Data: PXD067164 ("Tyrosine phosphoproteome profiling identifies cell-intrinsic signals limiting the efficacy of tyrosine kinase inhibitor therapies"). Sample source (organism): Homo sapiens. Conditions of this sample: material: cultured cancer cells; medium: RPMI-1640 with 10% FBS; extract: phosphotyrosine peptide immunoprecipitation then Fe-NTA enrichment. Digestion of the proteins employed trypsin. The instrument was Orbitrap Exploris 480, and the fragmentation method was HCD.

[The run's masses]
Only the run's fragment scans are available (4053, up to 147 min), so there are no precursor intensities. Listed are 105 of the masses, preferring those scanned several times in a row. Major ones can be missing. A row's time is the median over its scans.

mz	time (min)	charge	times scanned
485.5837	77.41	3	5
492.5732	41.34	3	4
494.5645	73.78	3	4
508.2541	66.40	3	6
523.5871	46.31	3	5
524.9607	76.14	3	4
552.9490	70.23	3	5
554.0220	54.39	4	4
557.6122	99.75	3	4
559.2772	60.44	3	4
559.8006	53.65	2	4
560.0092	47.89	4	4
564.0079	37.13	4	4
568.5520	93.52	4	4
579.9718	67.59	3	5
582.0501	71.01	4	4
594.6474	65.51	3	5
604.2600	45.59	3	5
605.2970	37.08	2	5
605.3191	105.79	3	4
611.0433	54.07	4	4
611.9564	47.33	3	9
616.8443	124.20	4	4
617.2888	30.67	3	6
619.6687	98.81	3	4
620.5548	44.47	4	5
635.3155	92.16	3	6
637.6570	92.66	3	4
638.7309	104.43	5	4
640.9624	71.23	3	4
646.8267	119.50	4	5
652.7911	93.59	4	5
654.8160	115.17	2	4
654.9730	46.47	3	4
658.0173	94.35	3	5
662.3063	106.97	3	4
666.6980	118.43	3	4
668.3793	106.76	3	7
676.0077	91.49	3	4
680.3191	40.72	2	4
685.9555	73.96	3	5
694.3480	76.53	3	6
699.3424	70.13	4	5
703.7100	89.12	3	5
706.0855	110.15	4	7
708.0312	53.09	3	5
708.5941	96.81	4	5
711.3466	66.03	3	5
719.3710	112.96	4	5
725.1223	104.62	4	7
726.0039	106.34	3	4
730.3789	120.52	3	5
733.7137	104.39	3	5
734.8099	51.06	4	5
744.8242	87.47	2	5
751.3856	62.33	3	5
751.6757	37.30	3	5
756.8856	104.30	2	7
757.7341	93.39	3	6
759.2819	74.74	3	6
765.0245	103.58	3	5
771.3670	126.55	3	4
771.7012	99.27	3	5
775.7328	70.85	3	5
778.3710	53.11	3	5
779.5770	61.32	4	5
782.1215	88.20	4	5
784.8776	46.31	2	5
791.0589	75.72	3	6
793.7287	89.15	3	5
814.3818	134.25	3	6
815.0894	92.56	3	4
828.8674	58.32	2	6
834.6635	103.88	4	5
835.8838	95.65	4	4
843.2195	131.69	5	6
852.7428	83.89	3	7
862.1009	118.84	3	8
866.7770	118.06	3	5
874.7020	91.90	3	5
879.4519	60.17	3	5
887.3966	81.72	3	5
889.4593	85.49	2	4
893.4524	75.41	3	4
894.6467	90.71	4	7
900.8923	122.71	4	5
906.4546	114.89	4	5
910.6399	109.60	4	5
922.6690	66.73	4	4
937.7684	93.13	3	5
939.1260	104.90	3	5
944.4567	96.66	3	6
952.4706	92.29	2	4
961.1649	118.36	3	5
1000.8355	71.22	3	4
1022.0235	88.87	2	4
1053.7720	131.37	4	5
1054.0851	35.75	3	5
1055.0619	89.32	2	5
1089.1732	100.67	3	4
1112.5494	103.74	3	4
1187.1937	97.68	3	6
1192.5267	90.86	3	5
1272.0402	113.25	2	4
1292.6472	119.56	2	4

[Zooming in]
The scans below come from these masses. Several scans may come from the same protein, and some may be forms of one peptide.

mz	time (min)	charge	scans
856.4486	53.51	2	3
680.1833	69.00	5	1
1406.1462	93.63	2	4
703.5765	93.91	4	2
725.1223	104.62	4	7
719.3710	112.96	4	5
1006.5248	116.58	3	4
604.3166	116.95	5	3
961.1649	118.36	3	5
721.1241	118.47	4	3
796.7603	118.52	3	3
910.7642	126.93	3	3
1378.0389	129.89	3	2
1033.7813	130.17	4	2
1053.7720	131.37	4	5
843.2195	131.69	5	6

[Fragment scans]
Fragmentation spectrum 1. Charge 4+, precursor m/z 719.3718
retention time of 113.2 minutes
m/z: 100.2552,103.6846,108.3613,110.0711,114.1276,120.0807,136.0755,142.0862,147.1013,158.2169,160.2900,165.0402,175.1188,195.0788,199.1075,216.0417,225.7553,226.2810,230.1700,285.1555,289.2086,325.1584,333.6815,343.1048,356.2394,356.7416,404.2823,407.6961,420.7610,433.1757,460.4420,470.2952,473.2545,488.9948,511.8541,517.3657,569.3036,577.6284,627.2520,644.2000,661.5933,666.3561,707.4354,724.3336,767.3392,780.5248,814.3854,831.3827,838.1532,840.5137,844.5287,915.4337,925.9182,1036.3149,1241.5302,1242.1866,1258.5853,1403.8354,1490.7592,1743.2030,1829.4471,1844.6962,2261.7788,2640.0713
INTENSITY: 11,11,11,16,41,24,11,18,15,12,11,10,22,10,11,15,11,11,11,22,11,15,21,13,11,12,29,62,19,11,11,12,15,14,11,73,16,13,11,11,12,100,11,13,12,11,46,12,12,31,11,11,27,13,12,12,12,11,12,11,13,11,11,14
Identified fragments:
| m/z | ion |
|---|---|
| 175.1188 | y1 +R |
| 569.3036 | y5 |
| 285.1555 | y5^2 |
| 666.3561 | y6 +P |
| 333.6815 | y6^2 |
| 404.2823 | b1 +[+304.2071]-V |
| 517.3657 | b2 +L |
| 840.5137 | b5 +PPE |
| 136.0755 | imm Y |
| 216.0417 | imm Y(ph) |
Putative peptide: [+304.2071]-VLPPEVADGGVVDSGVY[+79.9663]AVPPPAER
Confidence in the match: 90%

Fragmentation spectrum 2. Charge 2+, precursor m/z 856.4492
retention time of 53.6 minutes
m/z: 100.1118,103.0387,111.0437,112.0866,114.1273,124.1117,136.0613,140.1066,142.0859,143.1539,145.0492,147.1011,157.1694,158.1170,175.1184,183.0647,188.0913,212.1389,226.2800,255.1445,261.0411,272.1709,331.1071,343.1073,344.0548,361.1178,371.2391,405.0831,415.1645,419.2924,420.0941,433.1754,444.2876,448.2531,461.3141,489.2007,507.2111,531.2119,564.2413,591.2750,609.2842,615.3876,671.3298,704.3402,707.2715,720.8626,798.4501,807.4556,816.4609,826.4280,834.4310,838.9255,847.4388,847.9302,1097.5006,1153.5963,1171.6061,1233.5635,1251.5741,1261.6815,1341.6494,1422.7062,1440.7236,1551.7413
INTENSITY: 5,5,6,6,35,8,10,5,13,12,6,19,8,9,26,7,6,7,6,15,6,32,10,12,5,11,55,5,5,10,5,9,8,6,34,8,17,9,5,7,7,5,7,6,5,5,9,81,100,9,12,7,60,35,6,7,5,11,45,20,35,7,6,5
Identified fragments:
| m/z | ion |
|---|---|
| 175.1184 | y1 +R |
| 272.1709 | y2 +P |
| 371.2391 | y3 +V |
| 1097.5006 | y9 |
| 1251.5741 | y11 +PG |
| 461.3141 | b1 +[+304.2071]-R |
| 615.3876 | b3 +PG |
| 1341.6494 | b9 |
| 671.3298 | b9^2 |
| 1440.7236 | b10 +V |
| 720.8626 | b10^2 |
| 255.1445 | y2-17 |
| 1233.5635 | y11-18 |
| 1422.7062 | b10-18 |
| 807.4556 | prec-98^2 |
| 847.4388 | prec-18^2 |
| 847.9302 | prec-17^2 |
| 112.0866 | imm R-17 |
Putative peptide: [+304.2071]-RPGPGTLY[+79.9663]DVPR
Confidence in the match: 90%

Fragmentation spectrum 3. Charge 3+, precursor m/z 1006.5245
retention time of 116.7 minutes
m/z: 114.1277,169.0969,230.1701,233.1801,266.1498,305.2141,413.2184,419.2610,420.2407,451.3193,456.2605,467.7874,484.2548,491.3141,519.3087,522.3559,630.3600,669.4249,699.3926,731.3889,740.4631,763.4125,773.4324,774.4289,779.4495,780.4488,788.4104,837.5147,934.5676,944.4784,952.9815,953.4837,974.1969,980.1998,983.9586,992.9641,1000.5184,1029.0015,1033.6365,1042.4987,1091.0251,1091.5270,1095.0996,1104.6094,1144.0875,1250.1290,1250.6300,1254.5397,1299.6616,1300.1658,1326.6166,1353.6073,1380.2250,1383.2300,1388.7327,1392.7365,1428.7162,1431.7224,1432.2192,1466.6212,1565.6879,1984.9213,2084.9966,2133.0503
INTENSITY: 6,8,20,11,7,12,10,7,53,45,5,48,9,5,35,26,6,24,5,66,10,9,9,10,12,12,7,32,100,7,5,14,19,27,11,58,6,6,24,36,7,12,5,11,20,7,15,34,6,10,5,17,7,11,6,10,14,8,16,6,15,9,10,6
Identified fragments:
| m/z | ion |
|---|---|
| 451.3193 | y1 +K[+304.2071] |
| 522.3559 | y2 +A |
| 669.4249 | y3 +F |
| 740.4631 | y4 +A |
| 837.5147 | y5 +P |
| 419.2610 | y5^2 |
| 934.5676 | y6 +P |
| 467.7874 | y6^2 |
| 1033.6365 | y7 +V |
| 1144.0875 | y17^2 |
| 1250.1290 | y19^2 +PD |
| 1299.6616 | y20^2 +V |
| 420.2407 | b1 +[+304.2071]-D |
| 519.3087 | b2 +V |
| 731.3889 | b4 +PD |
| 788.4104 | b5 +G |
| 763.4125 | b11^2 |
| 1984.9213 | b14 +TY[+79.9663]D |
| 992.9641 | b14^2 |
| 1042.4987 | b15^2 +V |
| 1091.0251 | b16^2 +P |
| 983.9586 | b14-18^2 |
| 491.3141 | a2 |
| 1000.5184 | prec-18^3 |
| 169.0969 | internal-PA |
| 266.1498 | internal-PPA |
| 413.2184 | internal-PPAF |
| 484.2548 | internal-PPAFA |
| 305.2141 | intact tag |
| 1091.5270 | b16^2+i |
| 1250.6300 | y19^2+i |
| 1300.1658 | y20^2+i |
Putative peptide: [+304.2071]-DVPDGPLLREETY[+79.9663]DVPPAFAK[+304.2071]
Confidence in the match: 98%

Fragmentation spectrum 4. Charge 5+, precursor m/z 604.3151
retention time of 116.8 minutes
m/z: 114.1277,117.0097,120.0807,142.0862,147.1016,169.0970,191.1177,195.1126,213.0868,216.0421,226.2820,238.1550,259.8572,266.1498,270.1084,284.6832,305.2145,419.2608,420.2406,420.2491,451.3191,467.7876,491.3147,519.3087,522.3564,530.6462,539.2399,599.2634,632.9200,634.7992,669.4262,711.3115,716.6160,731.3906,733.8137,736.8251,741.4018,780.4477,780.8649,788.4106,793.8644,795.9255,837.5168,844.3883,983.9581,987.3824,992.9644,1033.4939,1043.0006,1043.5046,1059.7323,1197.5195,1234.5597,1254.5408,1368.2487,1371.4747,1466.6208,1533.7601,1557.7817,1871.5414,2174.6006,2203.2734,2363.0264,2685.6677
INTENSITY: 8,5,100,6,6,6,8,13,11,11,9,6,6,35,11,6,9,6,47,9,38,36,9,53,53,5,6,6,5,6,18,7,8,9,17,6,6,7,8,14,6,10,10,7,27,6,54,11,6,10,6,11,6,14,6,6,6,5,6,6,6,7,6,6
The same neutral mass as scan 3, in a different charge state and at about the same time. Recurring here: that scan's b5, b14^2, y1, y2, y3, y5, y5^2 and y6^2.
Identified fragments:
| m/z | ion |
|---|---|
| 451.3191 | y1 +K[+304.2071] |
| 522.3564 | y2 +A |
| 669.4262 | y3 +F |
| 837.5168 | y5 +PA |
| 419.2608 | y5^2 |
| 467.7876 | y6^2 +P |
| 420.2406 | b1 +[+304.2071]-D |
| 519.3087 | b2 +V |
| 731.3906 | b4 +PD |
| 788.4106 | b5 +G |
| 992.9644 | b14^2 |
| 983.9581 | b14-18^2 |
| 1033.4939 | b15-18^2 |
| 491.3147 | a2 |
| 169.0970 | internal-PA |
| 195.1126 | internal-PP |
| 213.0868 | internal-PD |
| 266.1498 | internal-PPA |
| 270.1084 | internal-PDG |
| 120.0807 | imm F |
| 216.0421 | imm Y(ph) |
| 305.2145 | intact tag |
Putative peptide: [+304.2071]-DVPDGPLLREETY[+79.9663]DVPPAFAK[+304.2071]
Confidence in the match: 95%

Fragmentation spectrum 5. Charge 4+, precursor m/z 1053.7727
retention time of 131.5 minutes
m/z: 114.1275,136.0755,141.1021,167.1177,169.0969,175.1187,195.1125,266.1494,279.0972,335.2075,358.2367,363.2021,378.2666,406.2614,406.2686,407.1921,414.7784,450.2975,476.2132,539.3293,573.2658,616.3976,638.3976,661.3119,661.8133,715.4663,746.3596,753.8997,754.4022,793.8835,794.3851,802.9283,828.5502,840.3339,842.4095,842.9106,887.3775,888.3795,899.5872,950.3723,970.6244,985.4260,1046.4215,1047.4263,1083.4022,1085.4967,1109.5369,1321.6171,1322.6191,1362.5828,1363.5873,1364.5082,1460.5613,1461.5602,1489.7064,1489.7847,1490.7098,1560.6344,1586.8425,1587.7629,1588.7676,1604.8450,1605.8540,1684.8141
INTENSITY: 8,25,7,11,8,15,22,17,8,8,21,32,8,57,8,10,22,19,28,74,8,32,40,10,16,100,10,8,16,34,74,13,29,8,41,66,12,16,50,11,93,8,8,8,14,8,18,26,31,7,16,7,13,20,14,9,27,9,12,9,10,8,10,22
Identified fragments:
| m/z | ion |
|---|---|
| 175.1187 | y1 +R |
| 539.3293 | y5 |
| 638.3976 | y6 +V |
| 1109.5369 | y9 +LY[+79.9663]D |
| 1321.6171 | y11 +PD |
| 661.3119 | y11^2 |
| 1489.7064 | y13 +PA |
| 793.8835 | y14^2 +P |
| 842.4095 | y15^2 +P |
| 406.2614 | b1 +[+304.2071]-T |
| 616.3976 | b3 +PL |
| 715.4663 | b4 +V |
| 828.5502 | b5 +L |
| 899.5872 | b6 +A |
| 970.6244 | b7 +A |
| 378.2666 | a1 |
| 141.1021 | internal-AP-28 |
| 167.1177 | internal-PP-28 |
| 169.0969 | internal-AP |
| 195.1125 | internal-PP |
| 266.1494 | internal-APP |
| 363.2021 | internal-APPP |
| 407.1921 | internal-PPPD |
| 136.0755 | imm Y |
| 842.9106 | y15^2+i |
| 1322.6191 | y11+i |
Putative peptide: [+304.2071]-TPLVLAAPPPDSPPAEDVY[+79.9663]DVPPPAPDLY[+79.9663]DVPPGLR
Confidence in the match: 75%
Other candidates: [+304.2071]-TPLVLAAPPPDS[+79.9663]PPAEDVYDVPPPAPDLY[+79.9663]DVPPGLR (15%)

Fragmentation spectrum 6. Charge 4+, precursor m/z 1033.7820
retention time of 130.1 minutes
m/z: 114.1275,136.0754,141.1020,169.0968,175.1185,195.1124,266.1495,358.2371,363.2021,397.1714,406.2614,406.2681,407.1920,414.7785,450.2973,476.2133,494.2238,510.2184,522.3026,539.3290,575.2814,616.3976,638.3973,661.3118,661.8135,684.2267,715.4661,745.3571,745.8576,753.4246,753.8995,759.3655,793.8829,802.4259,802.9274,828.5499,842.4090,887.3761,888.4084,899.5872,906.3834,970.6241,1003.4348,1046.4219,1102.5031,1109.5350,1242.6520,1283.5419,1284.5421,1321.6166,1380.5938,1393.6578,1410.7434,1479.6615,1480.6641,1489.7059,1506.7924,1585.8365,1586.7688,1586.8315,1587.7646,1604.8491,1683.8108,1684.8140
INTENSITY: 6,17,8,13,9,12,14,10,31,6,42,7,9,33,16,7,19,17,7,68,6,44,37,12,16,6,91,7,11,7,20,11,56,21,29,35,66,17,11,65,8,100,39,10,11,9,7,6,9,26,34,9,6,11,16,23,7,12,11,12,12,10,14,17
Identified fragments:
| m/z | ion |
|---|---|
| 175.1185 | y1 +R |
| 539.3290 | y5 |
| 638.3973 | y6 +V |
| 753.4246 | y7 +D |
| 1109.5350 | y9 +LY[+79.9663] |
| 1321.6166 | y11 +PD |
| 661.3118 | y11^2 |
| 1489.7059 | y13 +PA |
| 745.3571 | y13^2 |
| 1586.7688 | y14 +P |
| 793.8829 | y14^2 |
| 1683.8108 | y15 +P |
| 842.4090 | y15^2 |
| 406.2614 | b1 +[+304.2071]-T |
| 616.3976 | b3 +PL |
| 715.4661 | b4 +V |
| 828.5499 | b5 +L |
| 899.5872 | b6 +A |
| 970.6241 | b7 +A |
| 522.3026 | y5-17 |
| 141.1020 | internal-AP-28 |
| 169.0968 | internal-AP |
| 195.1124 | internal-PP |
| 266.1495 | internal-APP |
| 363.2021 | internal-APPP |
| 397.1714 | internal-PPDS |
| 407.1920 | internal-PPPD |
| 494.2238 | internal-PPPDS |
| 510.2184 | internal-PPAED |
| 575.2814 | internal-PPPAPD |
| 684.2267 | internal-PDLY[+79.9663]D |
| 136.0754 | imm Y |
| 661.8135 | y11^2+i |
| 745.8576 | y13^2+i |
| 1587.7646 | y14+i |
| 1684.8140 | y15+i |
Putative peptide: [+304.2071]-TPLVLAAPPPDSPPAEDVYDVPPPAPDLY[+79.9663]DVPPGLR
Confidence in the match: 90%

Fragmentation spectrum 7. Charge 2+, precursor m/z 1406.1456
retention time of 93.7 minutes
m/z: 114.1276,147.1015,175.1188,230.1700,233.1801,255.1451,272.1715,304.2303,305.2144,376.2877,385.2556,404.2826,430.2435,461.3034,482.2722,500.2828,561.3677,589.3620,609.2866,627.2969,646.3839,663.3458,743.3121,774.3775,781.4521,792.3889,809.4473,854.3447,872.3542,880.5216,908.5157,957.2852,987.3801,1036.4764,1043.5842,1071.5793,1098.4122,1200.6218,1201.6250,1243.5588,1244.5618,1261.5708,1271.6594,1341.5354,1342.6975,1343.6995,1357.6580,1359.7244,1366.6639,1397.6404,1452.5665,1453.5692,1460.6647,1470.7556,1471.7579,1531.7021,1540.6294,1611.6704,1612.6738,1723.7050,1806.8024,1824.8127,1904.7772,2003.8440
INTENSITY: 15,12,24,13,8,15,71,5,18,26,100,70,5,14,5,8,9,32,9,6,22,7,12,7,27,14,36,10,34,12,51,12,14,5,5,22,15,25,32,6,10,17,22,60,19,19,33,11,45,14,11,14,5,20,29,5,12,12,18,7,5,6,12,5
Identified fragments:
| m/z | ion |
|---|---|
| 175.1188 | y1 +R |
| 272.1715 | y2 +P |
| 385.2556 | y3 +I |
| 500.2828 | y4 +D |
| 743.3121 | y5 +Y[+79.9663] |
| 872.3542 | y6 +E |
| 987.3801 | y7 +D |
| 1341.5354 | y10 +PEQ |
| 1540.6294 | y12 +AQ |
| 1611.6704 | y13 +A |
| 404.2826 | b1 +[+304.2071]-V |
| 461.3034 | b2 +G |
| 589.3620 | b3 +Q |
| 646.3839 | b4 +G |
| 809.4473 | b5 +Y |
| 908.5157 | b6 +V |
| 1071.5793 | b7 +Y |
| 1200.6218 | b8 +E |
| 1271.6594 | b9 +A |
| 1342.6975 | b10 +A |
| 1470.7556 | b11 +Q |
| 255.1451 | y2-17 |
| 482.2722 | y4-18 |
| 854.3447 | y6-18 |
| 1098.4122 | y8-17 |
| 1452.5665 | y11-17 |
| 376.2877 | a1 |
| 561.3677 | a3 |
| 781.4521 | a5 |
| 880.5216 | a6 |
| 1043.5842 | a7 |
| 1397.6404 | prec-17^2 |
| 305.2144 | intact tag |
| 1201.6250 | b8+i |
| 1343.6995 | b10+i |
| 1453.5692 | y11-17+i |
| 1471.7579 | b11+i |
| 1612.6738 | y13+i |
Putative peptide: [+304.2071]-VGQGYVYEAAQPEQDEY[+79.9663]DIPR
Confidence in the match: 99%

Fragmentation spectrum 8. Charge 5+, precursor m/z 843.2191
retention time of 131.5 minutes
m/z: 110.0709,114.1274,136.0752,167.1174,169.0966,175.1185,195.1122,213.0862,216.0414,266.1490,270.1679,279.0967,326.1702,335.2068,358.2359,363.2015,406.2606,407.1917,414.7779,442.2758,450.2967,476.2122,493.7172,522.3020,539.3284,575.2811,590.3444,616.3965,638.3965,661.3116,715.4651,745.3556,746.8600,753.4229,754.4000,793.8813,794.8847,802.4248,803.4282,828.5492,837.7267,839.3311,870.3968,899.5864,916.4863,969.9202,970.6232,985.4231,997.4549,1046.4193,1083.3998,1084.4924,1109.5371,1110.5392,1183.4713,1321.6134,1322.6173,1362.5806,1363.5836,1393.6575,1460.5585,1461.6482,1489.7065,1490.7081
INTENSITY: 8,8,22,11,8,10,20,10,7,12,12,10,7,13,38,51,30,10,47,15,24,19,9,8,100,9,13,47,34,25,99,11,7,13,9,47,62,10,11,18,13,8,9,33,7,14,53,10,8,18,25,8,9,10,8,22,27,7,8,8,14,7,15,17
Compared with scan 6, this peptide measures about 79.96 Da heavier. The peaks in common include scan 6's y6, y7, y9, y11, y11^2, y13, y13^2 and y14^2.
Identified fragments:
| m/z | ion |
|---|---|
| 175.1185 | y1 +R |
| 442.2758 | y4 +PGL |
| 539.3284 | y5 +P |
| 270.1679 | y5^2 |
| 638.3965 | y6 +V |
| 753.4229 | y7 +D |
| 1109.5371 | y9 +LY[+79.9663] |
| 1321.6134 | y11 +PD |
| 661.3116 | y11^2 |
| 1489.7065 | y13 +PA |
| 745.3556 | y13^2 |
| 793.8813 | y14^2 +P |
| 406.2606 | b1 +[+304.2071]-T |
| 616.3965 | b3 +PL |
| 715.4651 | b4 +V |
| 828.5492 | b5 +L |
| 899.5864 | b6 +A |
| 970.6232 | b7 +A |
| 522.3020 | y5-17 |
| 167.1174 | internal-PP-28 |
| 169.0966 | internal-AP |
| 195.1122 | internal-PP |
| 213.0862 | internal-PD |
| 266.1490 | internal-APP |
| 326.1702 | internal-PDL |
| 363.2015 | internal-APPP |
| 407.1917 | internal-PPPD |
| 575.2811 | internal-PPPAPD |
| 136.0752 | imm Y |
| 216.0414 | imm Y(ph) |
| 1110.5392 | y9+i |
| 1322.6173 | y11+i |
| 1490.7081 | y13+i |
Putative peptide: [+304.2071]-TPLVLAAPPPDSPPAEDVY[+79.9663]DVPPPAPDLY[+79.9663]DVPPGLR
Confidence in the match: 75%
Other candidates: [+304.2071]-TPLVLAAPPPDS[+79.9663]PPAEDVYDVPPPAPDLY[+79.9663]DVPPGLR (15%)

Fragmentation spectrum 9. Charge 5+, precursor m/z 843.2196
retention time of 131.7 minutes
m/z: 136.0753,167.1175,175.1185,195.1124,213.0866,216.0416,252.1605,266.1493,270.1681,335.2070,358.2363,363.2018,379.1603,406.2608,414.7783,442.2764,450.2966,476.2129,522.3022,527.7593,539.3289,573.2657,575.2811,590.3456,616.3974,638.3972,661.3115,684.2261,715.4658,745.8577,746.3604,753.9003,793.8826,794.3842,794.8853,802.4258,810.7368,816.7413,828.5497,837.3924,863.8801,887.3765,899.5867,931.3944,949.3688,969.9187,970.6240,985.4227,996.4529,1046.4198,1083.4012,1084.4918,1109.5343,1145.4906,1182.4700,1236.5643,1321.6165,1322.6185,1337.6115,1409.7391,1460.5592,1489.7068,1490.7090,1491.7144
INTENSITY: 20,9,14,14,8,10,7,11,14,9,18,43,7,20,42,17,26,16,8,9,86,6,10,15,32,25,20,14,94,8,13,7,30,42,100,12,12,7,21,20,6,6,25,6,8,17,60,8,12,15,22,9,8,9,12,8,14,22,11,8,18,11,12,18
Compared with scan 6, this peptide measures about 79.96 Da heavier. The peaks in common include scan 6's y1, y5, y6, y9, y11, y11^2, y13 and y14^2.
Identified fragments:
| m/z | ion |
|---|---|
| 175.1185 | y1 +R |
| 442.2764 | y4 +PGL |
| 539.3289 | y5 +P |
| 270.1681 | y5^2 |
| 638.3972 | y6 +V |
| 996.4529 | y8 +Y[+79.9663]D |
| 1109.5343 | y9 +L |
| 1321.6165 | y11 +PD |
| 661.3115 | y11^2 |
| 1489.7068 | y13 +PA |
| 793.8826 | y14^2 +P |
| 406.2608 | b1 +[+304.2071]-T |
| 616.3974 | b3 +PL |
| 715.4658 | b4 +V |
| 828.5497 | b5 +L |
| 899.5867 | b6 +A |
| 970.6240 | b7 +A |
| 522.3022 | y5-17 |
| 167.1175 | internal-PP-28 |
| 195.1124 | internal-PP |
| 213.0866 | internal-PD |
| 266.1493 | internal-APP |
| 363.2018 | internal-APPP |
| 575.2811 | internal-PPPAPD |
| 684.2261 | internal-PDLY[+79.9663]D |
| 136.0753 | imm Y |
| 216.0416 | imm Y(ph) |
| 794.3842 | y14^2+i |
| 1322.6185 | y11+i |
| 1490.7090 | y13+i |
| 1491.7144 | y13+2i |
Putative peptide: [+304.2071]-TPLVLAAPPPDSPPAEDVY[+79.9663]DVPPPAPDLY[+79.9663]DVPPGLR
Confidence in the match: 65%
Other candidates: [+304.2071]-TPLVLAAPPPDS[+79.9663]PPAEDVYDVPPPAPDLY[+79.9663]DVPPGLR (20%)

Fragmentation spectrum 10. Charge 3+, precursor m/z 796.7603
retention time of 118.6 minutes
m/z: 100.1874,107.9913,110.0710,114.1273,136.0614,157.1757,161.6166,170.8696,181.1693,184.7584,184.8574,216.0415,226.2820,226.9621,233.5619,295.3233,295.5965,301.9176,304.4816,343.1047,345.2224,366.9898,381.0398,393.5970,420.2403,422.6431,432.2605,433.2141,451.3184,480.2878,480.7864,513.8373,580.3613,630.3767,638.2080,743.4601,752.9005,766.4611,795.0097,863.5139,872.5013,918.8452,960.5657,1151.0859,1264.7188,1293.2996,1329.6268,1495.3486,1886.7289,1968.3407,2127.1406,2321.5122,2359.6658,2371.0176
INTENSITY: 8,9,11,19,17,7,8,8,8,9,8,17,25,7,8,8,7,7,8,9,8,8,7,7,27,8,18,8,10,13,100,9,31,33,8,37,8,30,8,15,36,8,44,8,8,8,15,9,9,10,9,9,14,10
Identified fragments:
| m/z | ion |
|---|---|
| 451.3184 | y1 +K[+304.2071] |
| 580.3613 | y2 +E |
| 766.4611 | y4 +SV |
| 863.5139 | y5 +P |
| 432.2605 | y5^2 |
| 960.5657 | y6 +P |
| 480.7864 | y6^2 |
| 420.2403 | b1 +[+304.2071]-D |
| 630.3767 | b3 +PL |
| 743.4601 | b4 +L |
| 872.5013 | b5 +E |
| 1329.6268 | b8 +VY[+79.9663]D |
| 343.1047 | internal-VY[+79.9663] |
| 216.0415 | imm Y(ph) |
Putative peptide: [+304.2071]-DPLLEVY[+79.9663]DVPPSVEK[+304.2071]
Confidence in the match: 99%

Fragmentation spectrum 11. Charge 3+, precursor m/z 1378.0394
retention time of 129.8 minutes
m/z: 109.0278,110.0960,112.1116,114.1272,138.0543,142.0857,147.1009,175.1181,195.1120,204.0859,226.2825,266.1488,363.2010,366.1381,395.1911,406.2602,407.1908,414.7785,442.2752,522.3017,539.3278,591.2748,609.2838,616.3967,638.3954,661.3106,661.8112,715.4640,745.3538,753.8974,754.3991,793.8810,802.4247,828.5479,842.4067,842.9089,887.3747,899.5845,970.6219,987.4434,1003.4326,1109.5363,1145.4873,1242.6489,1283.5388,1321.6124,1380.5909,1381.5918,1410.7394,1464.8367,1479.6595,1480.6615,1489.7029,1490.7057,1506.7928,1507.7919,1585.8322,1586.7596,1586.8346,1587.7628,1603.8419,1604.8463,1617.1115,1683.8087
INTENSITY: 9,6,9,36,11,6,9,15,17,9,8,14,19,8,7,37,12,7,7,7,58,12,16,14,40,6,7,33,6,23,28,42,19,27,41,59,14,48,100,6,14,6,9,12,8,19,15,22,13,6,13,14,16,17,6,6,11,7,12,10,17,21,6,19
Same neutral mass as scan 6, at another charge and at about the same time. The peaks in common include that scan's y11, y11^2, y13, y13^2, y14, y14^2, y15 and y15^2.
Identified fragments:
| m/z | ion |
|---|---|
| 175.1181 | y1 +R |
| 442.2752 | y4 +PGL |
| 539.3278 | y5 +P |
| 638.3954 | y6 +V |
| 1109.5363 | y9 +LY[+79.9663]D |
| 1321.6124 | y11 +PD |
| 661.3106 | y11^2 |
| 1489.7029 | y13 +PA |
| 745.3538 | y13^2 |
| 1586.7596 | y14 +P |
| 793.8810 | y14^2 |
| 1683.8087 | y15 +P |
| 842.4067 | y15^2 |
| 406.2602 | b1 +[+304.2071]-T |
| 616.3967 | b3 +PL |
| 715.4640 | b4 +V |
| 828.5479 | b5 +L |
| 899.5845 | b6 +A |
| 970.6219 | b7 +A |
| 522.3017 | y5-17 |
| 195.1120 | internal-PP |
| 266.1488 | internal-APP |
| 363.2010 | internal-APPP |
| 395.1911 | internal-PPAE |
| 407.1908 | internal-PPPD |
| 591.2748 | internal-PPPDSP |
| 609.2838 | internal-PPAEDV |
| 661.8112 | y11^2+i |
| 842.9089 | y15^2+i |
| 1490.7057 | y13+i |
| 1587.7628 | y14+i |
Putative peptide: [+304.2071]-TPLVLAAPPPDSPPAEDVYDVPPPAPDLY[+79.9663]DVPPGLR
Confidence in the match: 90%

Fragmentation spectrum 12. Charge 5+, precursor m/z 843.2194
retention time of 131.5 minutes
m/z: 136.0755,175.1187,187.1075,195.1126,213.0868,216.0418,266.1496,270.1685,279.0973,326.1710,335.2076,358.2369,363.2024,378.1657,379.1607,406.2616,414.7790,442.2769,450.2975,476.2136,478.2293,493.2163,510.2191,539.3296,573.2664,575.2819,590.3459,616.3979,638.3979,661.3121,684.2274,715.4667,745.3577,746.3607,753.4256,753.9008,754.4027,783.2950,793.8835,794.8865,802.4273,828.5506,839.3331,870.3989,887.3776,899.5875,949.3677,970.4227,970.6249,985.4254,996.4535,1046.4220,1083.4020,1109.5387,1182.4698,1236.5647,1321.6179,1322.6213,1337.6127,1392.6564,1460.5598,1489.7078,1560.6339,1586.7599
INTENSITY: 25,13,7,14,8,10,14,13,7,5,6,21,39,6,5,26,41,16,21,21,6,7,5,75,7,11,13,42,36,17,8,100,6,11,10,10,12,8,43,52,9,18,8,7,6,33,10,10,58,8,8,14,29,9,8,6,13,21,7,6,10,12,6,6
Against scan 6, this peptide measures about 79.96 Da heavier. Shared peaks include that scan's y7, y9, y11, y11^2, y13, y13^2, y14 and y14^2.
Identified fragments:
| m/z | ion |
|---|---|
| 175.1187 | y1 +R |
| 442.2769 | y4 +PGL |
| 539.3296 | y5 +P |
| 270.1685 | y5^2 |
| 638.3979 | y6 +V |
| 753.4256 | y7 +D |
| 996.4535 | y8 +Y[+79.9663] |
| 1109.5387 | y9 +L |
| 1321.6179 | y11 +PD |
| 661.3121 | y11^2 |
| 1392.6564 | y12 +A |
| 1489.7078 | y13 +P |
| 745.3577 | y13^2 |
| 1586.7599 | y14 +P |
| 793.8835 | y14^2 |
| 406.2616 | b1 +[+304.2071]-T |
| 616.3979 | b3 +PL |
| 715.4667 | b4 +V |
| 828.5506 | b5 +L |
| 899.5875 | b6 +A |
| 970.6249 | b7 +A |
| 195.1126 | internal-PP |
| 213.0868 | internal-PD |
| 266.1496 | internal-APP |
| 326.1710 | internal-PDL |
| 363.2024 | internal-APPP |
| 478.2293 | internal-PPAPD |
| 510.2191 | internal-PPAED |
| 575.2819 | internal-PPPAPD |
| 684.2274 | internal-PDLY[+79.9663]D |
| 783.2950 | internal-PDLY[+79.9663]DV |
| 136.0755 | imm Y |
| 216.0418 | imm Y(ph) |
Putative peptide: [+304.2071]-TPLVLAAPPPDSPPAEDVY[+79.9663]DVPPPAPDLY[+79.9663]DVPPGLR
Confidence in the match: 60%
Other candidates: [+304.2071]-TPLVLAAPPPDS[+79.9663]PPAEDVYDVPPPAPDLY[+79.9663]DVPPGLR (25%)

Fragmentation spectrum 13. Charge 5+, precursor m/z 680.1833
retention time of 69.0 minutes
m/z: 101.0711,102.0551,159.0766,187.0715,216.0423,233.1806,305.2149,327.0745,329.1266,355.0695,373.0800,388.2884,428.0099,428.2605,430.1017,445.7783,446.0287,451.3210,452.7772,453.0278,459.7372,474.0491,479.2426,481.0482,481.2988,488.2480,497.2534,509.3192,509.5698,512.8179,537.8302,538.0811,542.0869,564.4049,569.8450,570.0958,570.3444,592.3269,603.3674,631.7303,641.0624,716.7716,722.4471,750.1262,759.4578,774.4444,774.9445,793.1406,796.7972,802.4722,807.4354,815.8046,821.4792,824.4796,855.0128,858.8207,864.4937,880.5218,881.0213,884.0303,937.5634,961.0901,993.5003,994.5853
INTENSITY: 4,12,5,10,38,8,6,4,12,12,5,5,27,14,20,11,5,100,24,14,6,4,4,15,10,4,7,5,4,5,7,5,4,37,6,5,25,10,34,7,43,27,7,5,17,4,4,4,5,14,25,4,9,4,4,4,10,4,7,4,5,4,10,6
Identified fragments:
| m/z | ion |
|---|---|
| 451.3210 | y1 +K[+304.2071] |
| 509.3192 | y8^3 |
| 216.0423 | imm Y(ph) |
| 305.2149 | intact tag |
Putative peptide: [+304.2071]-TY[+79.9663]HMVGLAYPAAVIVTLK[+304.2071]DVDK[+304.2071]
Confidence in the match: 25%
Other candidates: [+304.2071]-TYHMVGLAY[+79.9663]PAAVIVTLK[+304.2071]DVDK[+304.2071] (20%)

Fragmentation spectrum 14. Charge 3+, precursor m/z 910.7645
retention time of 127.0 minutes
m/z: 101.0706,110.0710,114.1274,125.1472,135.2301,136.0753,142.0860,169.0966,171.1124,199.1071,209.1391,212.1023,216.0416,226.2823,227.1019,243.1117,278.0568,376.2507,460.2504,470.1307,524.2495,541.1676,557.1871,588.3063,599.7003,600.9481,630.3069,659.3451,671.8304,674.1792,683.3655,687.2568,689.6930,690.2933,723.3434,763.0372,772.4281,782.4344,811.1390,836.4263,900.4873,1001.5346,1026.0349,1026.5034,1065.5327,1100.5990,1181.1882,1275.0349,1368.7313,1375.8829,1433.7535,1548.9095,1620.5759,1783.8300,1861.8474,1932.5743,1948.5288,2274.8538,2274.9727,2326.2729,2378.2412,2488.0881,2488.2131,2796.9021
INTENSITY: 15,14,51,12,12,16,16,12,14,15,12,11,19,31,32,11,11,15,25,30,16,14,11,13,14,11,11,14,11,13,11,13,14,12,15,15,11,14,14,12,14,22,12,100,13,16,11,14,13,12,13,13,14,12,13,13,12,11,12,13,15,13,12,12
Identified fragments:
| m/z | ion |
|---|---|
| 212.1023 | y3^2 +TM[+15.9949]R |
| 524.2495 | y4 +T |
| 723.3434 | y6 +AQ |
| 836.4263 | y7 +L |
| 1065.5327 | y9 +TQ |
| 376.2507 | b1 +[+304.2071]-A |
| 683.3655 | b4 +SYG |
| 782.4344 | b5 +V |
| 1026.5034 | b7 +ED |
| 460.2504 | y4-64 |
| 588.3063 | y5-64 |
| 659.3451 | y6-64 |
| 772.4281 | y7-64 |
| 900.4873 | y8-64 |
| 1001.5346 | y9-64 |
| 1100.5990 | y10-64 |
| 470.1307 | internal-PEY[+79.9663] |
| 541.1676 | internal-PEY[+79.9663]A |
| 101.0706 | imm Q |
| 136.0753 | imm Y |
| 216.0416 | imm Y(ph) |
Putative peptide: [+304.2071]-ASYGVEDPEY[+79.9663]AVTQLAQTTM[+15.9949]R
Confidence in the match: 90%

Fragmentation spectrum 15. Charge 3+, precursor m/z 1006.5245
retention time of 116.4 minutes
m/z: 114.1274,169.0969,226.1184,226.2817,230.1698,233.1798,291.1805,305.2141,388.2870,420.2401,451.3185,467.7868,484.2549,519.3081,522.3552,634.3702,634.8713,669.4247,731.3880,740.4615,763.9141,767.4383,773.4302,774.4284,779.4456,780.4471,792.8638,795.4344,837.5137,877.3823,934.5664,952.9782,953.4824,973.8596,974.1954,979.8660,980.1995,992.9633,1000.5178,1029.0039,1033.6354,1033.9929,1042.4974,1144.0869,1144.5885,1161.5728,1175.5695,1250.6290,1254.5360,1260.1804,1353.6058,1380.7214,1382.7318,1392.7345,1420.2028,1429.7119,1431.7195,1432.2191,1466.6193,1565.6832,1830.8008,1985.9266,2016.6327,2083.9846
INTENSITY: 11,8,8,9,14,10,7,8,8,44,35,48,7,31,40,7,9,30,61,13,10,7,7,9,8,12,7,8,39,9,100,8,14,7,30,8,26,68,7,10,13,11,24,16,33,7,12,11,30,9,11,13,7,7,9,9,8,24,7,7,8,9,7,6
Same precursor as scan 3 and at about the same time. The peaks in common include that scan's y2, y3, y4, y5, y6, y6^2, y7 and y17^2.
Identified fragments:
| m/z | ion |
|---|---|
| 451.3185 | y1 +K[+304.2071] |
| 522.3552 | y2 +A |
| 669.4247 | y3 +F |
| 740.4615 | y4 +A |
| 837.5137 | y5 +P |
| 934.5664 | y6 +P |
| 467.7868 | y6^2 |
| 1033.6354 | y7 +V |
| 1144.0869 | y17^2 |
| 420.2401 | b1 +[+304.2071]-D |
| 519.3081 | b2 +V |
| 731.3880 | b4 +PD |
| 634.3702 | b9^2 |
| 992.9633 | b14^2 |
| 2083.9846 | b15 +V |
| 1042.4974 | b15^2 |
| 1033.9929 | b15-17^2 |
| 973.8596 | prec-98^3 |
| 1000.5178 | prec-18^3 |
| 169.0969 | internal-PA |
| 484.2549 | internal-PPAFA |
| 305.2141 | intact tag |
| 634.8713 | b9^2+i |
| 1144.5885 | y17^2+i |
Putative peptide: [+304.2071]-DVPDGPLLREETY[+79.9663]DVPPAFAK[+304.2071]
Confidence in the match: 98%

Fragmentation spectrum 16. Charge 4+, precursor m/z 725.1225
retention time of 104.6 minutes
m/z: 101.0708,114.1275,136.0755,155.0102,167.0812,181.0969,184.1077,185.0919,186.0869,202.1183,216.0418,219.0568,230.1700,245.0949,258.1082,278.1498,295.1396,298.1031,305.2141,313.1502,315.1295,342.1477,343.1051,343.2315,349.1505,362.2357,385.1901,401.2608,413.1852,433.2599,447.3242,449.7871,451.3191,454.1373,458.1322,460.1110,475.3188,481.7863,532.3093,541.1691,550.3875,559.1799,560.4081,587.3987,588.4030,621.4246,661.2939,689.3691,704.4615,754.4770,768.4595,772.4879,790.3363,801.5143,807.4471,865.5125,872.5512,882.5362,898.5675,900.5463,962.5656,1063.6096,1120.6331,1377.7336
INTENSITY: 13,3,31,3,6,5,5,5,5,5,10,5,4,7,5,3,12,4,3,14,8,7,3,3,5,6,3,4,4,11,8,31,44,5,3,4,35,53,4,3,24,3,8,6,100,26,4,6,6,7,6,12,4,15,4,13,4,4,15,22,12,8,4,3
Identified fragments:
| m/z | ion |
|---|---|
| 451.3191 | y1 +K[+304.2071] |
| 550.3875 | y2 +V |
| 621.4246 | y3 +A |
| 768.4595 | y4 +M[+15.9949] |
| 865.5125 | y5 +P |
| 433.2599 | y5^2 |
| 962.5656 | y6 +P |
| 481.7863 | y6^2 |
| 532.3093 | y7^2 +T |
| 362.2357 | b1 +[+304.2071]-G |
| 475.3188 | b2 +L |
| 588.4030 | b3 +L |
| 772.4879 | b5 +PS |
| 900.5463 | b6 +Q |
| 1063.6096 | b7 +Y |
| 1120.6331 | b8 +G |
| 1377.7336 | b10 +QE |
| 704.4615 | y4-64 |
| 801.5143 | y5-64 |
| 401.2608 | y5-64^2 |
| 898.5675 | y6-64 |
| 449.7871 | y6-64^2 |
| 754.4770 | b5-18 |
| 882.5362 | b6-18 |
| 447.3242 | a2 |
| 560.4081 | a3 |
| 872.5512 | a6 |
| 167.0812 | internal-PS-18 |
| 185.0919 | internal-PS |
| 186.0869 | internal-GQ |
| 245.0949 | internal-PM[+15.9949] |
| 258.1082 | internal-QE |
| 295.1396 | internal-PSQ-18 |
| 313.1502 | internal-PSQ |
| 315.1295 | internal-GQE |
| 342.1477 | internal-PPM[+15.9949] |
| 343.1051 | internal-VY[+79.9663] |
| 349.1505 | internal-QYG |
| 413.1852 | internal-PPM[+15.9949]A |
| 458.1322 | internal-VY[+79.9663]D |
| 460.1110 | internal-Y[+79.9663]DT |
| 559.1799 | internal-VY[+79.9663]DT |
| 661.2939 | internal-PSQYGQ |
| 101.0708 | imm Q |
| 136.0755 | imm Y |
| 216.0418 | imm Y(ph) |
| 305.2141 | intact tag |
Putative peptide: [+304.2071]-GLLPSQYGQEVY[+79.9663]DTPPM[+15.9949]AVK[+304.2071]
Confidence in the match: 55%
Other candidates: [+304.2071]-GLLPSQYGQEVYDT[+79.9663]PPM[+15.9949]AVK[+304.2071] (40%)

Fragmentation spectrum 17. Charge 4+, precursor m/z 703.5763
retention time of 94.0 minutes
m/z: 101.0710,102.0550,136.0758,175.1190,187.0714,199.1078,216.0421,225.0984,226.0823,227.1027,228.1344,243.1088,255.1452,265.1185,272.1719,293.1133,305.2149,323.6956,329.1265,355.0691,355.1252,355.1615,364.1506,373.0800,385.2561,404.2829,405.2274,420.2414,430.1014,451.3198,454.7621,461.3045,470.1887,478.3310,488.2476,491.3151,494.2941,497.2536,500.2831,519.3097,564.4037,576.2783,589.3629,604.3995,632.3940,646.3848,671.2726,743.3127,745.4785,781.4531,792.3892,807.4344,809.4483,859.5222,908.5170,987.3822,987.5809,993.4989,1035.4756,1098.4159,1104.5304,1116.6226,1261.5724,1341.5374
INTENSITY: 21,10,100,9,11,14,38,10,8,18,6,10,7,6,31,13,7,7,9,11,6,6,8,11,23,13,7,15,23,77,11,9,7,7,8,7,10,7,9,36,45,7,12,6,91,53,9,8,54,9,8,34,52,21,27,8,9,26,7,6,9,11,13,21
The same neutral mass as scan 7, at another charge and at about the same time. Recurring here: that scan's b6, y1, y2, y3, y4, y5, y7 and y10.
Identified fragments:
| m/z | ion |
|---|---|
| 175.1190 | y1 +R |
| 272.1719 | y2 +P |
| 385.2561 | y3 +I |
| 500.2831 | y4 +D |
| 743.3127 | y5 +Y[+79.9663] |
| 987.3822 | y7 +DE |
| 1341.5374 | y10 +PEQ |
| 671.2726 | y10^2 |
| 404.2829 | b1 +[+304.2071]-V |
| 461.3045 | b2 +G |
| 589.3629 | b3 +Q |
| 646.3848 | b4 +G |
| 809.4483 | b5 +Y |
| 908.5170 | b6 +V |
| 255.1452 | y2-17 |
| 1098.4159 | y8-17 |
| 781.4531 | a5 |
| 243.1088 | internal-GQG |
| 355.1615 | internal-QPE |
| 364.1506 | internal-YEA |
| 470.1887 | internal-PEQD |
| 101.0710 | imm Q |
| 102.0550 | imm E |
| 136.0758 | imm Y |
| 216.0421 | imm Y(ph) |
| 305.2149 | intact tag |
Putative peptide: [+304.2071]-VGQGYVYEAAQPEQDEY[+79.9663]DIPR
Confidence in the match: 95%

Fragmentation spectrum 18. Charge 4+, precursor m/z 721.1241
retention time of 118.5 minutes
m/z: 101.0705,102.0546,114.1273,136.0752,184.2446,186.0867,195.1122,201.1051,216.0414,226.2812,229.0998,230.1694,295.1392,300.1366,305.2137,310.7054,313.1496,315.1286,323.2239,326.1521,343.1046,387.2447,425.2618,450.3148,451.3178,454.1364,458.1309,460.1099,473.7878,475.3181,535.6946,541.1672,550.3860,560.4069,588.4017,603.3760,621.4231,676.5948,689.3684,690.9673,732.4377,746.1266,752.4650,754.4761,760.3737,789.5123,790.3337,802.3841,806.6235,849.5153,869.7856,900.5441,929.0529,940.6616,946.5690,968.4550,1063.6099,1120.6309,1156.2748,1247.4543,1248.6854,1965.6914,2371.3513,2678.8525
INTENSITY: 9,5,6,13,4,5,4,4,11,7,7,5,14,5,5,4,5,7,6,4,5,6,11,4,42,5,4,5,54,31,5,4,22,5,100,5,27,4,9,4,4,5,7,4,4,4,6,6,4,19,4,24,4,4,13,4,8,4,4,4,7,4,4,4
Identified fragments:
| m/z | ion |
|---|---|
| 451.3178 | y1 +K[+304.2071] |
| 550.3860 | y2 +V |
| 621.4231 | y3 +A |
| 752.4650 | y4 +M |
| 849.5153 | y5 +P |
| 425.2618 | y5^2 |
| 946.5690 | y6 +P |
| 473.7878 | y6^2 |
| 475.3181 | b2 +[+304.2071]-GL |
| 588.4017 | b3 +L |
| 900.5441 | b6 +PSQ |
| 1063.6099 | b7 +Y |
| 1120.6309 | b8 +G |
| 1248.6854 | b9 +Q |
| 754.4761 | b5-18 |
| 560.4069 | a3 |
| 186.0867 | internal-GQ |
| 195.1122 | internal-PP |
| 201.1051 | internal-PM-28 |
| 229.0998 | internal-PM |
| 295.1392 | internal-PSQ-18 |
| 300.1366 | internal-PMA |
| 313.1496 | internal-PSQ |
| 315.1286 | internal-GQE |
| 326.1521 | internal-PPM |
| 343.1046 | internal-VY[+79.9663] |
| 458.1309 | internal-VY[+79.9663]D |
| 460.1099 | internal-Y[+79.9663]DT |
| 101.0705 | imm Q |
| 102.0546 | imm E |
| 136.0752 | imm Y |
| 216.0414 | imm Y(ph) |
| 305.2137 | intact tag |
Putative peptide: [+304.2071]-GLLPSQYGQEVY[+79.9663]DTPPMAVK[+304.2071]
Confidence in the match: 95%

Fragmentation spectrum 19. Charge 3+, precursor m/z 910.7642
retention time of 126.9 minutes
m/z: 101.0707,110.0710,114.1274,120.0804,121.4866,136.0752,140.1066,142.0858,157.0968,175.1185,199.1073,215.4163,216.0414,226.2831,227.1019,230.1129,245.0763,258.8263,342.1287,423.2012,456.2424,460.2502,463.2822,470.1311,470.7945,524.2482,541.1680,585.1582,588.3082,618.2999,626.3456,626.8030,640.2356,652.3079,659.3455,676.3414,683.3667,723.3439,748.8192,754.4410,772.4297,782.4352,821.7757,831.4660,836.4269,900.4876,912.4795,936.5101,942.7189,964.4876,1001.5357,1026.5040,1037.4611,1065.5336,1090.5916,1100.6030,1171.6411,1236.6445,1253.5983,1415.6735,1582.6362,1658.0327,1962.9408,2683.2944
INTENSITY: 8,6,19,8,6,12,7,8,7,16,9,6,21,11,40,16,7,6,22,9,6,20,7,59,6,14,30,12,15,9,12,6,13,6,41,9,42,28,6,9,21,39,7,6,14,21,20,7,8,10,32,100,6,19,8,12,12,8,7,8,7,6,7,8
Same precursor as scan 14 and at about the same time. Recurring here: that scan's b4, b5, b7, y4, y6, y7 and y9.
Identified fragments:
| m/z | ion |
|---|---|
| 175.1185 | y1 +R |
| 423.2012 | y3 +TM[+15.9949] |
| 524.2482 | y4 +T |
| 652.3079 | y5 +Q |
| 723.3439 | y6 +A |
| 836.4269 | y7 +L |
| 964.4876 | y8 +Q |
| 1065.5336 | y9 +T |
| 463.2822 | b2 +[+304.2071]-AS |
| 626.3456 | b3 +Y |
| 683.3667 | b4 +G |
| 782.4352 | b5 +V |
| 1026.5040 | b7 +ED |
| 460.2502 | y4-64 |
| 588.3082 | y5-64 |
| 659.3455 | y6-64 |
| 772.4297 | y7-64 |
| 900.4876 | y8-64 |
| 1001.5357 | y9-64 |
| 1100.6030 | y10-64 |
| 1171.6411 | y11-64 |
| 754.4410 | a5 |
| 342.1287 | internal-EDP |
| 470.1311 | internal-PEY[+79.9663] |
| 541.1680 | internal-PEY[+79.9663]A |
| 585.1582 | internal-DPEY[+79.9663] |
| 640.2356 | internal-PEY[+79.9663]AV |
| 101.0707 | imm Q |
| 136.0752 | imm Y |
| 216.0414 | imm Y(ph) |
Putative peptide: [+304.2071]-ASYGVEDPEY[+79.9663]AVTQLAQTTM[+15.9949]R
Confidence in the match: 99%

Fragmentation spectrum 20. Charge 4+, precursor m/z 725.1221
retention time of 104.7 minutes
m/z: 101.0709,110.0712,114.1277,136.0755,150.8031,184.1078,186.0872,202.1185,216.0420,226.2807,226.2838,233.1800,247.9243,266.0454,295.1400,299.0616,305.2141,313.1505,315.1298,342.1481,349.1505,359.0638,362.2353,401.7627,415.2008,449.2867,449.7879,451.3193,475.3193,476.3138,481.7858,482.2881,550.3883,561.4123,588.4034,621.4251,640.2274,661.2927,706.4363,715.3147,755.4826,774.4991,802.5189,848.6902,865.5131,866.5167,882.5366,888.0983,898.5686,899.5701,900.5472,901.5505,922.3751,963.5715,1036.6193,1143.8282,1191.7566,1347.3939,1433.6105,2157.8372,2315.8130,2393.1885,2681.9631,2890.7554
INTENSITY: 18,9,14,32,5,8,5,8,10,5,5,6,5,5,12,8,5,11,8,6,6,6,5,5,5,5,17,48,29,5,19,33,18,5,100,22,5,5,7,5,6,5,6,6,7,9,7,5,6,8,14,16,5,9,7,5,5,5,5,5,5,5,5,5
Identified fragments:
| m/z | ion |
|---|---|
| 451.3193 | y1 +K[+304.2071] |
| 550.3883 | y2 +V |
| 621.4251 | y3 +A |
| 865.5131 | y5 +PM[+15.9949] |
| 481.7858 | y6^2 +P |
| 362.2353 | b1 +[+304.2071]-G |
| 475.3193 | b2 +L |
| 588.4034 | b3 +L |
| 900.5472 | b6 +PSQ |
| 898.5686 | y6-64 |
| 449.7879 | y6-64^2 |
| 882.5366 | b6-18 |
| 186.0872 | internal-GQ |
| 295.1400 | internal-PSQ-18 |
| 313.1505 | internal-PSQ |
| 315.1298 | internal-GQE |
| 342.1481 | internal-PPM[+15.9949] |
| 415.2008 | internal-PM[+15.9949]AV |
| 101.0709 | imm Q |
| 136.0755 | imm Y |
| 216.0420 | imm Y(ph) |
| 305.2141 | intact tag |
| 901.5505 | b6+i |
Putative peptide: [+304.2071]-GLLPSQY[+79.9663]GQEVYDTPPM[+15.9949]AVK[+304.2071]
Confidence in the match: 40%
Other candidates: [+304.2071]-GLLPSQYGQEVY[+79.9663]DTPPM[+15.9949]AVK[+304.2071] (35%); [+304.2071]-GLLPSQYGQEVYDT[+79.9663]PPM[+15.9949]AVK[+304.2071] (15%)

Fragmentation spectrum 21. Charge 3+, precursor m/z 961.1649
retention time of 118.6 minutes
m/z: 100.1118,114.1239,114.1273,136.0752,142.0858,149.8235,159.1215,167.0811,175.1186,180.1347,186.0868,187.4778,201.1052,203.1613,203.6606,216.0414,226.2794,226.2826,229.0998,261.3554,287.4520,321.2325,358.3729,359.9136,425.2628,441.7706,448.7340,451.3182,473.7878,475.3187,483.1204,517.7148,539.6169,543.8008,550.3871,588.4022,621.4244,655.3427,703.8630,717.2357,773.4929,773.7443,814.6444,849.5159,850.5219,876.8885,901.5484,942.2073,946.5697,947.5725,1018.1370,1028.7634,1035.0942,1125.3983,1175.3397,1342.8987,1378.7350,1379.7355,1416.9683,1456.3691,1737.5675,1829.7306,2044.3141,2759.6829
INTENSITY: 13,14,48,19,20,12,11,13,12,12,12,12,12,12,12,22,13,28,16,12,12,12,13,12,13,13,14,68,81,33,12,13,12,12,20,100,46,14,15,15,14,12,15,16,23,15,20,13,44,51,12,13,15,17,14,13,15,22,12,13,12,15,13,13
Same neutral mass as scan 18, in a different charge state and at about the same time. A modification may sit on another residue here, which would move the fragments between the two sites. Recurring here: that scan's b3, y1, y2, y3, y5, y5^2, y6 and y6^2.
Identified fragments:
| m/z | ion |
|---|---|
| 451.3182 | y1 +K[+304.2071] |
| 550.3871 | y2 +V |
| 621.4244 | y3 +A |
| 849.5159 | y5 +PM |
| 425.2628 | y5^2 |
| 946.5697 | y6 +P |
| 473.7878 | y6^2 |
| 475.3187 | b2 +[+304.2071]-GL |
| 588.4022 | b3 +L |
| 136.0752 | imm Y |
| 216.0414 | imm Y(ph) |
| 947.5725 | y6+i |
Putative peptide: [+304.2071]-GLLPSQY[+79.9663]GQEVYDTPPMAVK[+304.2071]
Confidence in the match: 55%
Other candidates: [+304.2071]-GLLPS[+79.9663]QYGQEVYDTPPMAVK[+304.2071] (30%)

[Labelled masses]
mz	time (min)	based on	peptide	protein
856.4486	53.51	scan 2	[+304.2071]-RPGPGTLY[+79.9663]DVPR	BCAR1
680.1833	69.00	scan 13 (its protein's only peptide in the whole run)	[+304.2071]-TY[+79.9663]HMVGLAYPAAVIVTLK[+304.2071]DVDK[+304.2071] (only a guess)	PDE1A, if the peptide is right (rests on one peptide)
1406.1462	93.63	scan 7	[+304.2071]-VGQGYVYEAAQPEQDEY[+79.9663]DIPR	BCAR1
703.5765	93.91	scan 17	[+304.2071]-VGQGYVYEAAQPEQDEY[+79.9663]DIPR	BCAR1
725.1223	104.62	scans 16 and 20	[+304.2071]-GLLPSQYGQEVY[+79.9663]DTPPM[+15.9949]AVK[+304.2071] (site uncertain)	BCAR1
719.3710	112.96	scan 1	[+304.2071]-VLPPEVADGGVVDSGVY[+79.9663]AVPPPAER	BCAR1
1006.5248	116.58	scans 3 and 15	[+304.2071]-DVPDGPLLREETY[+79.9663]DVPPAFAK[+304.2071]	BCAR1
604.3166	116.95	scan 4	[+304.2071]-DVPDGPLLREETY[+79.9663]DVPPAFAK[+304.2071]	BCAR1
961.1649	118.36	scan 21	[+304.2071]-GLLPSQY[+79.9663]GQEVYDTPPMAVK[+304.2071] (site uncertain)	BCAR1
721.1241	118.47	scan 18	[+304.2071]-GLLPSQYGQEVY[+79.9663]DTPPMAVK[+304.2071]	BCAR1
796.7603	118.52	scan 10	[+304.2071]-DPLLEVY[+79.9663]DVPPSVEK[+304.2071]	BCAR1
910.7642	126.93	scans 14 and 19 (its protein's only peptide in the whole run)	[+304.2071]-ASYGVEDPEY[+79.9663]AVTQLAQTTM[+15.9949]R	STOML2 (rests on one peptide)
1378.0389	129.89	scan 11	[+304.2071]-TPLVLAAPPPDSPPAEDVYDVPPPAPDLY[+79.9663]DVPPGLR	BCAR1
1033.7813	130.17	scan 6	[+304.2071]-TPLVLAAPPPDSPPAEDVYDVPPPAPDLY[+79.9663]DVPPGLR	BCAR1
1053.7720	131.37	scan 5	[+304.2071]-TPLVLAAPPPDSPPAEDVY[+79.9663]DVPPPAPDLY[+79.9663]DVPPGLR (site uncertain)	BCAR1
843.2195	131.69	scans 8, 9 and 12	[+304.2071]-TPLVLAAPPPDSPPAEDVY[+79.9663]DVPPPAPDLY[+79.9663]DVPPGLR (site uncertain)	BCAR1

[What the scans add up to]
- Scans 1, 2, 3, 4, 5, 6, 7, 8, 9, 10, 11, 12, 15, 16, 17, 18, 20 and 21: 7 peptides of Breast cancer anti-estrogen resistance protein 1 (BCAR1, P56945). These scans cover residues 218-238, 256-275, 281-295, 315-335, 344-391 and 394-418 of its 870 residues.